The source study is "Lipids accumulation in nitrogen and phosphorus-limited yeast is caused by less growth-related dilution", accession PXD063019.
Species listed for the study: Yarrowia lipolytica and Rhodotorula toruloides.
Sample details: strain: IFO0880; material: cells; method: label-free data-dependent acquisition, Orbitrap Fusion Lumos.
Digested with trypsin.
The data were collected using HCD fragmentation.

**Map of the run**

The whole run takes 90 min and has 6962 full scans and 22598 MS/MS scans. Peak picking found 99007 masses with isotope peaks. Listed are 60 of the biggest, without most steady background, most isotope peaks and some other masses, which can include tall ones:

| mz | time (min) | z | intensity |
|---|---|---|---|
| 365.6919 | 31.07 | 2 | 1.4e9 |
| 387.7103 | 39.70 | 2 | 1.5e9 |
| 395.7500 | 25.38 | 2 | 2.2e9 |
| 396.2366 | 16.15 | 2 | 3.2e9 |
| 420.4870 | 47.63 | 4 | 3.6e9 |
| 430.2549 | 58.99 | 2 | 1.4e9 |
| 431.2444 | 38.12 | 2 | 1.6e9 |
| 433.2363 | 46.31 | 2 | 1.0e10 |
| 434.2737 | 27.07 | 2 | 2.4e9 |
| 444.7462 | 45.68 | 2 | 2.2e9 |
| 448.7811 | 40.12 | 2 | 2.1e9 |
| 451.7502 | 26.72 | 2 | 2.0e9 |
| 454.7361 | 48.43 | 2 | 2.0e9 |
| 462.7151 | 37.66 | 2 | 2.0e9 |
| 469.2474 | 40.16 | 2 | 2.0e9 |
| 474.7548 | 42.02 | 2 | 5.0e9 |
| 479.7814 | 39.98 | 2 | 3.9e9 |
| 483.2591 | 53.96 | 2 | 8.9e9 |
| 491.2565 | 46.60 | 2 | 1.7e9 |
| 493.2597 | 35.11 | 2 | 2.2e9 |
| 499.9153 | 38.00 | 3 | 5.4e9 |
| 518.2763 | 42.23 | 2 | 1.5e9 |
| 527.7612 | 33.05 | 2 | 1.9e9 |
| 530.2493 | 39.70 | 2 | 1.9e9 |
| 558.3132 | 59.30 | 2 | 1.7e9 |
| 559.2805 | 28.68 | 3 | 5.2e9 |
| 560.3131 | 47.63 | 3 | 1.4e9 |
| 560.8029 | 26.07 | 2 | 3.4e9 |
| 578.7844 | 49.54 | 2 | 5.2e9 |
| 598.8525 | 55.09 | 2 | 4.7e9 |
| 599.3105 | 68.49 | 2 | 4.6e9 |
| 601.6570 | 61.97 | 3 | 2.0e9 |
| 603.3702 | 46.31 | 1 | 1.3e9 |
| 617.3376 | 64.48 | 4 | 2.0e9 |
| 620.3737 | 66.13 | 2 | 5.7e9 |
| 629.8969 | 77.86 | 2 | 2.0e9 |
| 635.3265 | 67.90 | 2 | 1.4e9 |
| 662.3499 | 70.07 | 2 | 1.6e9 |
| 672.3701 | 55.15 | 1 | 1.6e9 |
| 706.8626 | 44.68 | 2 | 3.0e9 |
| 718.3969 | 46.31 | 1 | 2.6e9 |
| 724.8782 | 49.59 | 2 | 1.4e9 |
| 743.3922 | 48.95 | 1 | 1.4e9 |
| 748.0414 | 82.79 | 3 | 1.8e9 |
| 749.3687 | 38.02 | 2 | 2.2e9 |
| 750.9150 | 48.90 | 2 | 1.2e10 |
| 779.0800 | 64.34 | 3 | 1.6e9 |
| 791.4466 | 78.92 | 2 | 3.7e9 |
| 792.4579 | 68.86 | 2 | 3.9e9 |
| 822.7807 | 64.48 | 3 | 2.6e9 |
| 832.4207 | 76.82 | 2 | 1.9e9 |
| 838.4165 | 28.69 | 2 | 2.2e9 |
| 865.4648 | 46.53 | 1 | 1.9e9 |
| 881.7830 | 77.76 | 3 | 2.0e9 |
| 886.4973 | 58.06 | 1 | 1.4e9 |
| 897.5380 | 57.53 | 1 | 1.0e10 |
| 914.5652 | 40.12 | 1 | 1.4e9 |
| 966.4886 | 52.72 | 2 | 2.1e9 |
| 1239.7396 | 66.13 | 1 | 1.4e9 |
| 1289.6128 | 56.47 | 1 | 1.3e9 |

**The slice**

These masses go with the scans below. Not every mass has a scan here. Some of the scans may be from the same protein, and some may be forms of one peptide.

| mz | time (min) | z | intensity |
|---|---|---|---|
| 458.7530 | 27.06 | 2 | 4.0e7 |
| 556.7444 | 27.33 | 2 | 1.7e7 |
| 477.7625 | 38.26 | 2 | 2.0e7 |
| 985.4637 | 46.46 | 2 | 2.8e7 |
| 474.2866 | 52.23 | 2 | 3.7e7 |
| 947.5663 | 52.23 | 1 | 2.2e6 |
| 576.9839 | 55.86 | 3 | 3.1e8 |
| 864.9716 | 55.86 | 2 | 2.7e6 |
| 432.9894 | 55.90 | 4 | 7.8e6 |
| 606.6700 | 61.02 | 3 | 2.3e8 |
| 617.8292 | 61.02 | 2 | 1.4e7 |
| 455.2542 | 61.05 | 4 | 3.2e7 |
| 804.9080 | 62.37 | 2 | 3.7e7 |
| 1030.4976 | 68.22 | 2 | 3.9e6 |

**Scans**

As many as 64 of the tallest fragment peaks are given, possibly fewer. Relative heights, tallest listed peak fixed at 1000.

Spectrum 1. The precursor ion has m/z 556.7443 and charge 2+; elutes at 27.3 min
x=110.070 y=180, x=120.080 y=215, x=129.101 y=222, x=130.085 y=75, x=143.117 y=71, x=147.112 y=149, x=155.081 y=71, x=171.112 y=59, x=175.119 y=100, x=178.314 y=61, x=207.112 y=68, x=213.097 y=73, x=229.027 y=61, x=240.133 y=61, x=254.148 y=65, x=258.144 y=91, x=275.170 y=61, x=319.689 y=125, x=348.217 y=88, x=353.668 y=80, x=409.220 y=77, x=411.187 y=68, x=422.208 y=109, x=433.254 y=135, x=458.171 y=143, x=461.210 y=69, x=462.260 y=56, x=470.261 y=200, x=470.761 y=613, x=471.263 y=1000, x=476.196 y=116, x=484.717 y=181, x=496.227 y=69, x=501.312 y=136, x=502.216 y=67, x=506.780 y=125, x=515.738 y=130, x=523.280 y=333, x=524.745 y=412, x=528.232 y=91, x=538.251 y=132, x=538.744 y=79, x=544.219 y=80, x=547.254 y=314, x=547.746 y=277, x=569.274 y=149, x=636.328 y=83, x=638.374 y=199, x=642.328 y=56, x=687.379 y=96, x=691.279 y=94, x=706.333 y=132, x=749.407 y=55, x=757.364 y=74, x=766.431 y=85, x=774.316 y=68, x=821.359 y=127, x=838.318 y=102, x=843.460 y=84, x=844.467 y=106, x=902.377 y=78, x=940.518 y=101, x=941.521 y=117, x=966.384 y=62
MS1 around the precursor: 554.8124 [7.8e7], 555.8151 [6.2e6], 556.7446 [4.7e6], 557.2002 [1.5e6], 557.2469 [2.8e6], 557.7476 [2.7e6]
Sequence: GSFDHFM[Oxidation]QK, probability 99%
From: D-fructose-6-phosphate amidotransferase (Rt10032_c03g1513, A0A511KC35)
Matched peaks:
  524.745 precursor-CH4SO 2+
  547.746 precursor-H2O 2+
  129.101 y1-H2O
  120.080 imm(F)
  484.717 y7 2+
  110.070 imm(H)
  569.274 y4
  147.112 y1
  706.333 y5
  821.359 y6
  476.196 y7-NH3 2+
  422.208 y3
  838.318 b7
  691.279 b6
  528.232 y8 2+
  258.144 y2-NH3
  544.219 b5
  353.668 y5 2+
  902.377 b8-CH4SO
  130.085 y1-NH3
  757.364 y6-CH4SO
  411.187 y6 2+
  774.316 b7-CH4SO
  966.384 b8
  275.170 y2

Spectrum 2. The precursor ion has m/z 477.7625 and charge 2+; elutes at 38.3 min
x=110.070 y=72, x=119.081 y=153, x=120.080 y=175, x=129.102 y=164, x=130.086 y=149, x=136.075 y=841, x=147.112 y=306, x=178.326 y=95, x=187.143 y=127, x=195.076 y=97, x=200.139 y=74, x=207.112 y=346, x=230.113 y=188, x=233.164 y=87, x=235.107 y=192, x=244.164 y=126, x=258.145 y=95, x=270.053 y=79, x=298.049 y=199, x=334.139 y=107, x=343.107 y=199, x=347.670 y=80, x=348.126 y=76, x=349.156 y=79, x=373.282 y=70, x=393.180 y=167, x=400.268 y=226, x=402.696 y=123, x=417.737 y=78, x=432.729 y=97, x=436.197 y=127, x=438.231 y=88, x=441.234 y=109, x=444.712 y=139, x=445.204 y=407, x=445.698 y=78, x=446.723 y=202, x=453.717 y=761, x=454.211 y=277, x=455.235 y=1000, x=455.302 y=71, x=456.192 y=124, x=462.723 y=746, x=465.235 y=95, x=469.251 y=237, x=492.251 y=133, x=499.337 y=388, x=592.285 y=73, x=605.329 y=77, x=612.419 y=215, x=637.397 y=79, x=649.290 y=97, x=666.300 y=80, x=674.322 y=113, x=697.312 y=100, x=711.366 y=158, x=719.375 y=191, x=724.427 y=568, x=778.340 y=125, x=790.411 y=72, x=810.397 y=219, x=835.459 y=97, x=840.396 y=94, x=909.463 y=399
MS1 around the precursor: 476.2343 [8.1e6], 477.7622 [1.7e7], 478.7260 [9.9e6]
Sequence: C[Nethylmaleimide]NLVRPK, probability 98%
From: D-fructose-6-phosphate amidotransferase (Rt10032_c03g1513, A0A511KC35)
Matched peaks:
  499.337 y4
  147.112 y1
  469.251 precursor-NH3 2+
  400.268 y3
  612.419 y5
  343.107 b2
  129.102 y1-H2O
  711.366 b5
  130.086 y1-NH3
  244.164 y2
  456.192 b3
  347.670 b5-NH3 2+
  790.411 b6-H2O

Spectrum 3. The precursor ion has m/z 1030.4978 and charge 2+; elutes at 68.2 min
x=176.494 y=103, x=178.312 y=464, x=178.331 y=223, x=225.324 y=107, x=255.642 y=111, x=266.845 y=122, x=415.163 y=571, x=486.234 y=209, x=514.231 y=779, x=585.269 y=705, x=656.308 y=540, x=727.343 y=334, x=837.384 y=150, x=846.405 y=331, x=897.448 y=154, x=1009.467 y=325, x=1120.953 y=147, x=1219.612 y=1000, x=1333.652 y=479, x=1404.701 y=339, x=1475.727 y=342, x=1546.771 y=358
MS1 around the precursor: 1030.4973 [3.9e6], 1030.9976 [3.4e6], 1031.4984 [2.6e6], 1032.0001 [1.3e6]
Sequence: C[Nethylmaleimide]SVVAAANPIYGQYDVHK, probability 90%
From: D-fructose-6-phosphate amidotransferase (Rt10032_c03g1513, A0A511KC35)
Matched peaks:
  1219.612 y10
  514.231 b4
  585.269 b5
  415.163 b3
  656.308 b6
  1333.652 y11
  1546.771 y14
  1475.727 y13
  1404.701 y12
  727.343 b7
  846.405 y7
  1009.467 y8
  486.234 a4

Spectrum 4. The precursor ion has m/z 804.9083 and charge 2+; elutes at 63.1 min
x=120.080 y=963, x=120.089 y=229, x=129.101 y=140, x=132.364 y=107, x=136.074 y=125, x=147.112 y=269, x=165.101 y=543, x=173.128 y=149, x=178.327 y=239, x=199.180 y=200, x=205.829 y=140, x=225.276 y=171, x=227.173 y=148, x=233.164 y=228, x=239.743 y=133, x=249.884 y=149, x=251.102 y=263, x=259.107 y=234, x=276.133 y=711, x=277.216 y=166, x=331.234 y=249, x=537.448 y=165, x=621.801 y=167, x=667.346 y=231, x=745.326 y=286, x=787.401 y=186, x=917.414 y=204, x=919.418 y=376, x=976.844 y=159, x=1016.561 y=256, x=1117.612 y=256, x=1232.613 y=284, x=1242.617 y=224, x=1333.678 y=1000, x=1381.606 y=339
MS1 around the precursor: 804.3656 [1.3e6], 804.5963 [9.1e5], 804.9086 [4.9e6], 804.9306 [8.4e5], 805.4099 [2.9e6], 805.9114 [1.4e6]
Sequence: FQTDTDTEVAAVLAK, probability 90%
From: D-fructose-6-phosphate amidotransferase (Rt10032_c03g1513, A0A511KC35)
Matched peaks:
  1333.678 y13
  120.080 imm(F)
  276.133 b2
  1232.613 y12
  147.112 y1
  1016.561 y10
  1117.612 y11
  331.234 y3
  259.107 b2-NH3
  667.346 y13 2+
  129.101 y1-H2O

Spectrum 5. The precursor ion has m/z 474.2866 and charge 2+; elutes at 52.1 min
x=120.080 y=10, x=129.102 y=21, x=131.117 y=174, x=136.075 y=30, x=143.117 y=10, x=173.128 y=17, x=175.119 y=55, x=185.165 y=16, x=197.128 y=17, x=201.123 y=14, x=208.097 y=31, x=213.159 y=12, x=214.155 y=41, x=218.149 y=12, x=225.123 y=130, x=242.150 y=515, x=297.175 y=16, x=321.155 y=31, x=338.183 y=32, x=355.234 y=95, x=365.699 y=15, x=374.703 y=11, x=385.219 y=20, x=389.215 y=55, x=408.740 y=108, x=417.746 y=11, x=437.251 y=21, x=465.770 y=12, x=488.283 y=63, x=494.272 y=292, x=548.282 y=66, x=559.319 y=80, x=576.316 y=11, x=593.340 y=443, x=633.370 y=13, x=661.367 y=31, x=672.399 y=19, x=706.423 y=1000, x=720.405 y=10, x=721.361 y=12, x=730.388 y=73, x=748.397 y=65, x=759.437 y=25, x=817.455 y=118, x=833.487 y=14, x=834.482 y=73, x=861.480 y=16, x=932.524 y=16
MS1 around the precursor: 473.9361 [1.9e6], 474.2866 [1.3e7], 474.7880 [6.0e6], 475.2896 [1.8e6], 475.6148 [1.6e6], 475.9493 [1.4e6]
Sequence: LQIVGVYR, probability 99%
From: D-fructose-6-phosphate amidotransferase (Rt10032_c03g1513, A0A511KC35)
Matched peaks:
  706.423 y6
  242.150 b2
  593.340 y5
  494.272 y4
  225.123 b2-NH3
  817.455 y7-NH3
  355.234 b3
  834.482 y7
  175.119 y1
  214.155 a2
  338.183 y2
  321.155 y2-NH3
  136.075 imm(Y)
  437.251 y3
  185.165 int(IV-CO)
  297.175 y5 2+
  213.159 int(IV)
  465.770 precursor-NH3 2+
  576.316 y5-NH3
  417.746 y7 2+

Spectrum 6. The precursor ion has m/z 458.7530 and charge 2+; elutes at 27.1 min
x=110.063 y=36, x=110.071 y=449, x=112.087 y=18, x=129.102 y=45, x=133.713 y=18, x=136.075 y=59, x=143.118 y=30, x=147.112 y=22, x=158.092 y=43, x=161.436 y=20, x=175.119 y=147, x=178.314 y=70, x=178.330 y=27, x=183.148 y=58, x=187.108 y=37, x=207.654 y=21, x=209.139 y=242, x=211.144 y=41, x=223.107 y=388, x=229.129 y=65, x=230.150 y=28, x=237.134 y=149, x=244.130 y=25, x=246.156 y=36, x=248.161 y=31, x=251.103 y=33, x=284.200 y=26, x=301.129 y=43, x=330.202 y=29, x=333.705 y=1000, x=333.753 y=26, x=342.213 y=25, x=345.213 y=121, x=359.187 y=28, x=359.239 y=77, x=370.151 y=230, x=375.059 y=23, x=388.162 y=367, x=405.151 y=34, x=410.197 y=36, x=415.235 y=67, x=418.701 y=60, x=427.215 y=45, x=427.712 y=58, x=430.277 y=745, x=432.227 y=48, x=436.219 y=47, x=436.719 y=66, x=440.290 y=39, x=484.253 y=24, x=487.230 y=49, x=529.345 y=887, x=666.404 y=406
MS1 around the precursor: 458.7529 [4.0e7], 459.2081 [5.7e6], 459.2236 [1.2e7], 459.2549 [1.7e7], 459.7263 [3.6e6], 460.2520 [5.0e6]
Sequence: SYHVAIAR, probability 99%
From: D-fructose-6-phosphate amidotransferase (Rt10032_c03g1513, A0A511KC35)
Matched peaks:
  333.705 y6 2+
  529.345 y5
  430.277 y4
  110.071 imm(H)
  666.404 y6
  223.107 a2
  388.162 b3
  209.139 int(HV-CO)
  370.151 b3-H2O
  237.134 int(HV)
  175.119 y1
  359.239 y3
  415.235 y7 2+
  229.129 y2-NH3
  136.075 imm(Y)
  487.230 b4
  301.129 int(YH)
  158.092 y1-NH3
  246.156 y2
  251.103 b2
  342.213 y3-NH3
  112.087 imm(R-NH3)

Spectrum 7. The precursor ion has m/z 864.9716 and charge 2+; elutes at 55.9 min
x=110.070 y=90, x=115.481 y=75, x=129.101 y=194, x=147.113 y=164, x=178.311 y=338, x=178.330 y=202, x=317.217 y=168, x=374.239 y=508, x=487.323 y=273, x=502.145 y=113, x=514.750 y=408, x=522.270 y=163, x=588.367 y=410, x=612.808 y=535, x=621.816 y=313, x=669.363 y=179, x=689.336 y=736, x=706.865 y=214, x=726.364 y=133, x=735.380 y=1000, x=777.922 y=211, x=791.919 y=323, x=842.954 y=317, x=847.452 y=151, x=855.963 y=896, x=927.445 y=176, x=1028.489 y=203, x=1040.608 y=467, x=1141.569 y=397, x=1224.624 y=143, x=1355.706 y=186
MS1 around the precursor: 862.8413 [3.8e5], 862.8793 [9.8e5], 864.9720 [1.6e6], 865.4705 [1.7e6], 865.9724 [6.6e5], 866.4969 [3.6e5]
Sequence: GRVNFDTHTITLGGLK, probability 99%
From: D-fructose-6-phosphate amidotransferase (Rt10032_c03g1513, A0A511KC35)
Matched peaks:
  735.380 b14 2+
  855.963 precursor-H2O 2+
  689.336 b6
  612.808 b11-H2O 2+
  374.239 y4
  1040.608 y10
  588.367 y6
  514.750 b9 2+
  1141.569 b10
  791.919 b15 2+
  621.816 b11 2+
  487.323 y5
  706.865 b13 2+
  1028.489 b9
  129.101 y1-H2O
  1355.706 b12
  927.445 b8
  317.217 y3
  147.113 y1
  110.070 imm(H)

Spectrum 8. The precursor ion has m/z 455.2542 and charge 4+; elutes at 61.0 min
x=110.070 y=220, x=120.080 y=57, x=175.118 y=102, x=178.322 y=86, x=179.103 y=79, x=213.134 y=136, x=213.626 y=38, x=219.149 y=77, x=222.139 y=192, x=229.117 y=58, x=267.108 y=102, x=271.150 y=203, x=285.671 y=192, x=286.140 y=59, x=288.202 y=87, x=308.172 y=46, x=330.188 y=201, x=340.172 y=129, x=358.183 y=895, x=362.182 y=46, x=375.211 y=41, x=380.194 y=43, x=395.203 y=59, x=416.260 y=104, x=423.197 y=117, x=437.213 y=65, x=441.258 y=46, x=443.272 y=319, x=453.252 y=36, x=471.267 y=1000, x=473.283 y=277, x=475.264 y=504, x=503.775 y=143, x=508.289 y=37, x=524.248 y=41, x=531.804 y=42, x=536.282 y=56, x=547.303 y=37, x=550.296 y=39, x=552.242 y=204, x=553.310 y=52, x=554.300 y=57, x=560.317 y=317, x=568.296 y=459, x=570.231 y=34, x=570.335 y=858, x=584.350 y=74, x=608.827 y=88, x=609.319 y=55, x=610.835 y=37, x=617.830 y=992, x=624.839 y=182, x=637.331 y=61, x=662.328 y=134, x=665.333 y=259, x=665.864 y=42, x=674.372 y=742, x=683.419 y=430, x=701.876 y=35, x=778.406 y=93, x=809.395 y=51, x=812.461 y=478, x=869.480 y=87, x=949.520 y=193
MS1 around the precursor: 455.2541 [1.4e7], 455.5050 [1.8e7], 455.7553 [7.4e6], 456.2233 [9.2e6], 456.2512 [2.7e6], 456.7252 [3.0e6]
Sequence: RNSIIDGLHELPGQIR, probability 99%
From: a variant or close relative of D-fructose-6-phosphate amidotransferase (Rt10032_c03g1513, A0A511KC35)
Matched peaks:
  471.267 b4
  617.830 y11 2+
  358.183 b3
  570.335 y5
  674.372 y12 2+
  475.264 y8 2+
  812.461 y7
  568.296 b10 2+
  683.419 y6
  443.272 a4
  560.317 y10 2+
  473.283 y4
  110.070 imm(H)
  271.150 b2
  330.188 a3
  949.520 y8
  285.671 y5 2+
  624.839 b11 2+
  503.775 b9 2+
  340.172 b3-H2O
  423.197 int(DGLH)
  416.260 y3
  267.108 int(HE)
  175.118 y1
  608.827 y11-H2O 2+
  869.480 b8
  288.202 y2
  584.350 b5
  437.213 int(GLHE)
  286.140 int(IDG)
  229.117 int(ID)
  609.319 y11-NH3 2+
  553.310 y5-NH3
  362.182 int(LHE-H2O)
  308.172 int(GLH)
  380.194 int(LHE)
  665.864 y12-NH3 2+
  531.804 y9 2+
  453.252 b4-H2O
  701.876 b13 2+

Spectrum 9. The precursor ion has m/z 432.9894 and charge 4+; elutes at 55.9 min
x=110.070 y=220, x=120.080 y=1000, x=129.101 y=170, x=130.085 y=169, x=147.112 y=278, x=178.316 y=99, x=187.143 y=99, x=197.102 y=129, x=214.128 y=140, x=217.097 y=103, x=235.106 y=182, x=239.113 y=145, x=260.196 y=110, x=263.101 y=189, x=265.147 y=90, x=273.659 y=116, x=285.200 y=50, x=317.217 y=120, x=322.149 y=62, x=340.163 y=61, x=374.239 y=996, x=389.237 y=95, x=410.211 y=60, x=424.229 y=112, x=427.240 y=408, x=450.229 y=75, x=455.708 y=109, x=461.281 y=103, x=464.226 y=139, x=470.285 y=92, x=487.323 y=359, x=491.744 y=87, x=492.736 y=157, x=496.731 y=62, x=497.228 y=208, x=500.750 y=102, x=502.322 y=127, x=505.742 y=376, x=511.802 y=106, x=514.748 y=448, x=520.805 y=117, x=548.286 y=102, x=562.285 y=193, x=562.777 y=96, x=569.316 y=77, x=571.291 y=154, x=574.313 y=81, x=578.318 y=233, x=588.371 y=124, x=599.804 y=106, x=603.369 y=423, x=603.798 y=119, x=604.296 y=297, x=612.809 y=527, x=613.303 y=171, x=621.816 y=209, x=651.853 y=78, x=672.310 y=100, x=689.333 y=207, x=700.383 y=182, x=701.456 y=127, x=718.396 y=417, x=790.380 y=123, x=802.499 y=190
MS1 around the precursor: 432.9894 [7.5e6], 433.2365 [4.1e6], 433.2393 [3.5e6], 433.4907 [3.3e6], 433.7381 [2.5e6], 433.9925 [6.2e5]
Same neutral mass as scan 7, in a different charge state and at about the same time. Recurring here: scan 7's b6, b9 2+, b11 2+, y1, y3, y4, y5 and y6.
Sequence: GRVNFDTHTITLGGLK, probability 99%
From: D-fructose-6-phosphate amidotransferase (Rt10032_c03g1513, A0A511KC35)
Matched peaks:
  120.080 imm(F)
  374.239 y4
  612.809 b11-H2O 2+
  514.748 b9 2+
  427.240 b4
  505.742 b9-H2O 2+
  487.323 y5
  147.112 y1
  578.318 y11 2+
  110.070 imm(H)
  621.816 b11 2+
  689.333 b6
  562.285 b10-H2O 2+
  802.499 y8
  613.303 b11-NH3 2+
  129.101 y1-H2O
  130.085 y1-NH3
  571.291 b10 2+
  239.113 int(TH)
  214.128 b2
  464.226 b8 2+
  197.102 b2-NH3
  701.456 y7
  588.371 y6
  790.380 b7
  317.217 y3
  520.805 y10 2+
  260.196 y2
  455.708 b8-NH3 2+
  511.802 y10-H2O 2+
  461.281 y9-H2O 2+
  672.310 b6-NH3
  562.777 b10-NH3 2+
  470.285 y9 2+
  574.313 b5
  651.853 y12 2+
  569.316 y11-H2O 2+
  322.149 int(THT-H2O)
  340.163 int(THT)
  410.211 b4-NH3
  285.200 a3
Another precursor seems to contribute: FDTLIEK [z=2] - b2 263.101, y3 389.237, y4 502.322, y5 603.369, y6 718.396

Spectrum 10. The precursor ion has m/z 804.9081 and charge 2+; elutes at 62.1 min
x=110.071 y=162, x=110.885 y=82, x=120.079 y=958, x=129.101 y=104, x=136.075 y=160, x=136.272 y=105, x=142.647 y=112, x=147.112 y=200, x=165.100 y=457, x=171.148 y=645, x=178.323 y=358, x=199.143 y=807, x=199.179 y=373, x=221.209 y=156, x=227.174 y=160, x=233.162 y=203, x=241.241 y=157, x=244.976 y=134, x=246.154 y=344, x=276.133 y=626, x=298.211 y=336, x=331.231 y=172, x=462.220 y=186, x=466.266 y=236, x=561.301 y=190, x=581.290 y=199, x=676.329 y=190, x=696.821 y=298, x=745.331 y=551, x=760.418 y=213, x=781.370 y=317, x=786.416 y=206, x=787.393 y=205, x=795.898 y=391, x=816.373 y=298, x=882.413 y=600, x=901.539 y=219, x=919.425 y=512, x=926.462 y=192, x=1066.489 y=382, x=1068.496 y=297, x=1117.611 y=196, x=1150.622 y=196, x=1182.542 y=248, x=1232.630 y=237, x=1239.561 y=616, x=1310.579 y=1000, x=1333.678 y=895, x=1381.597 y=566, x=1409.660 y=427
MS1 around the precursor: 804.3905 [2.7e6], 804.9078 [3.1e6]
Same precursor as scan 4. Recurring here: scan 4's b2, y1, y3, y11, y12 and y13.
Sequence: FQTDTDTEVAAVLAK, probability 90%
From: D-fructose-6-phosphate amidotransferase (Rt10032_c03g1513, A0A511KC35)
Matched peaks:
  120.079 imm(F)
  1333.678 y13
  276.133 b2
  795.898 precursor-H2O 2+
  1232.630 y12
  901.539 y9
  147.112 y1
  1117.611 y11
  331.231 y3
  129.101 y1-H2O
Another precursor seems to contribute: VVVAGNWTAEDFATK [z=2] - b2 199.143, b3 298.211, y4 466.266, y5 581.290, y7 781.370, y8 882.413, y9 1068.496, y10 1182.542, y11 1239.561, y13 1409.660

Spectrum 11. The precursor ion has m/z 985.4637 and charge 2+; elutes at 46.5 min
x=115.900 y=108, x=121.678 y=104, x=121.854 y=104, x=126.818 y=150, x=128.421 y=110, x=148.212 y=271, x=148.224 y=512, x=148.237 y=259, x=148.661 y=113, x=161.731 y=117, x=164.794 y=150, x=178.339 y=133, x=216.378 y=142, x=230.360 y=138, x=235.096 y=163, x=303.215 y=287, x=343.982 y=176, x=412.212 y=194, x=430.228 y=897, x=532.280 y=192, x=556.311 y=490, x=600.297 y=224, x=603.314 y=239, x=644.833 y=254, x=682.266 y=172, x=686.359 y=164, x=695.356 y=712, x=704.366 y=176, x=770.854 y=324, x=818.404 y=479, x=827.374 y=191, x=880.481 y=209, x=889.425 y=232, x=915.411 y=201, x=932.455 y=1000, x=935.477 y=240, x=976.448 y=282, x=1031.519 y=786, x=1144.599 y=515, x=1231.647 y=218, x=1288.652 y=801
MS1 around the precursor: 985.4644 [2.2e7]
Sequence: none found

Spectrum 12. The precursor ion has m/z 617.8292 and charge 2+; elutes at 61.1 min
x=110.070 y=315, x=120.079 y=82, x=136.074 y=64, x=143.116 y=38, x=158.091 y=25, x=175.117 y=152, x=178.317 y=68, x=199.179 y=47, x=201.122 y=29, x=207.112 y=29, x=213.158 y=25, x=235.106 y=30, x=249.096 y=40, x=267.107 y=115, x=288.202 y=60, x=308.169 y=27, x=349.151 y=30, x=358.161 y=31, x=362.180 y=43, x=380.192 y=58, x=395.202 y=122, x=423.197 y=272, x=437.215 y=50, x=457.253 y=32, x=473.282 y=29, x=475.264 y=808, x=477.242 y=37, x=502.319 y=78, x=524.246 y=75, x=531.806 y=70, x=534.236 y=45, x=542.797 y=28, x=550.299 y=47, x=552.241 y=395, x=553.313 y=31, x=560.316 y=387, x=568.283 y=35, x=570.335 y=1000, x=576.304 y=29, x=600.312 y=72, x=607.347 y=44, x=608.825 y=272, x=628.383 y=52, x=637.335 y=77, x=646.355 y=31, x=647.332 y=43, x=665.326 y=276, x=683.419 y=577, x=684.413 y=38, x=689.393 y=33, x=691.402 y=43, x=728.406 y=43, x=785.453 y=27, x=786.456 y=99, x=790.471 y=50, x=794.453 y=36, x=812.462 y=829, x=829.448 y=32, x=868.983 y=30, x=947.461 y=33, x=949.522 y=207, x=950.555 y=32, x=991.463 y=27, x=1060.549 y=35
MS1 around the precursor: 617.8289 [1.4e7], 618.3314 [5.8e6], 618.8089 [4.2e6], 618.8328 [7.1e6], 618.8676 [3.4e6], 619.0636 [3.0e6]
Compared with scan 8, this peptide measures about 583.34 Da lighter. The two peak together, so the shorter may have broken off the longer in the ion source. The peaks in common include scan 8's y4, y5, y6, y7, y8, y8 2+, y9 2+ and y10 2+.
Sequence: DGLHELPGQIR, probability 99%
From: a variant or close relative of D-fructose-6-phosphate amidotransferase (Rt10032_c03g1513, A0A511KC35)
Matched peaks:
  570.335 y5
  812.462 y7
  475.264 y8 2+
  683.419 y6
  552.241 b5
  560.316 y10 2+
  110.070 imm(H)
  665.326 b6
  423.197 b4
  608.825 precursor-H2O 2+
  949.522 y8
  175.117 y1
  395.202 a4
  267.107 int(HE)
  524.246 a5
  531.806 y9 2+
  288.202 y2
  380.192 int(LHE)
  437.215 int(GLHE)
  534.236 b5-H2O
  362.180 int(LHE-H2O)
  249.096 int(HE-H2O)
  477.242 int(HELP)
  794.453 y7-H2O
  1060.549 b10
  947.461 b9
  553.313 y5-NH3
  473.282 y4
  308.169 int(GLH)
  158.091 y1-NH3

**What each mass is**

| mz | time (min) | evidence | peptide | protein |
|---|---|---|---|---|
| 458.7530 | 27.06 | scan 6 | SYHVAIAR | D-fructose-6-phosphate amidotransferase (A0A511KC35) |
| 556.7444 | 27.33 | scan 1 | GSFDHFM[Oxidation]QK | D-fructose-6-phosphate amidotransferase (A0A511KC35) |
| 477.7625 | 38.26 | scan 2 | C[Nethylmaleimide]NLVRPK | D-fructose-6-phosphate amidotransferase (A0A511KC35) |
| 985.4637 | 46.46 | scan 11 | unknown | - |
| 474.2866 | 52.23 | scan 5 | LQIVGVYR | D-fructose-6-phosphate amidotransferase (A0A511KC35) |
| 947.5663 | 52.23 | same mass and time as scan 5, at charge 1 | LQIVGVYR | D-fructose-6-phosphate amidotransferase (A0A511KC35) |
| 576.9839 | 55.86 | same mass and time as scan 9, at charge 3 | GRVNFDTHTITLGGLK | D-fructose-6-phosphate amidotransferase (A0A511KC35) |
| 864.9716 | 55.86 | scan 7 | GRVNFDTHTITLGGLK | D-fructose-6-phosphate amidotransferase (A0A511KC35) |
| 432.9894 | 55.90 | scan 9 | GRVNFDTHTITLGGLK | D-fructose-6-phosphate amidotransferase (A0A511KC35) |
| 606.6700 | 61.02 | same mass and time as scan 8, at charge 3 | RNSIIDGLHELPGQIR | a variant or close relative of D-fructose-6-phosphate amidotransferase (A0A511KC35) |
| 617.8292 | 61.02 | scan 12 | DGLHELPGQIR | a variant or close relative of D-fructose-6-phosphate amidotransferase (A0A511KC35) |
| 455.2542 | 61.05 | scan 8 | RNSIIDGLHELPGQIR | a variant or close relative of D-fructose-6-phosphate amidotransferase (A0A511KC35) |
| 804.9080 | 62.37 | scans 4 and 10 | FQTDTDTEVAAVLAK | D-fructose-6-phosphate amidotransferase (A0A511KC35) |
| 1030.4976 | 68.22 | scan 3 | C[Nethylmaleimide]SVVAAANPIYGQYDVHK | D-fructose-6-phosphate amidotransferase (A0A511KC35) |

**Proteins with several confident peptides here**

- Scans 1, 2, 3, 4, 5, 6, 7, 8, 9, 10 and 12: 9 peptides of D-fructose-6-phosphate amidotransferase (Rt10032_c03g1513, A0A511KC35) or of its close relatives.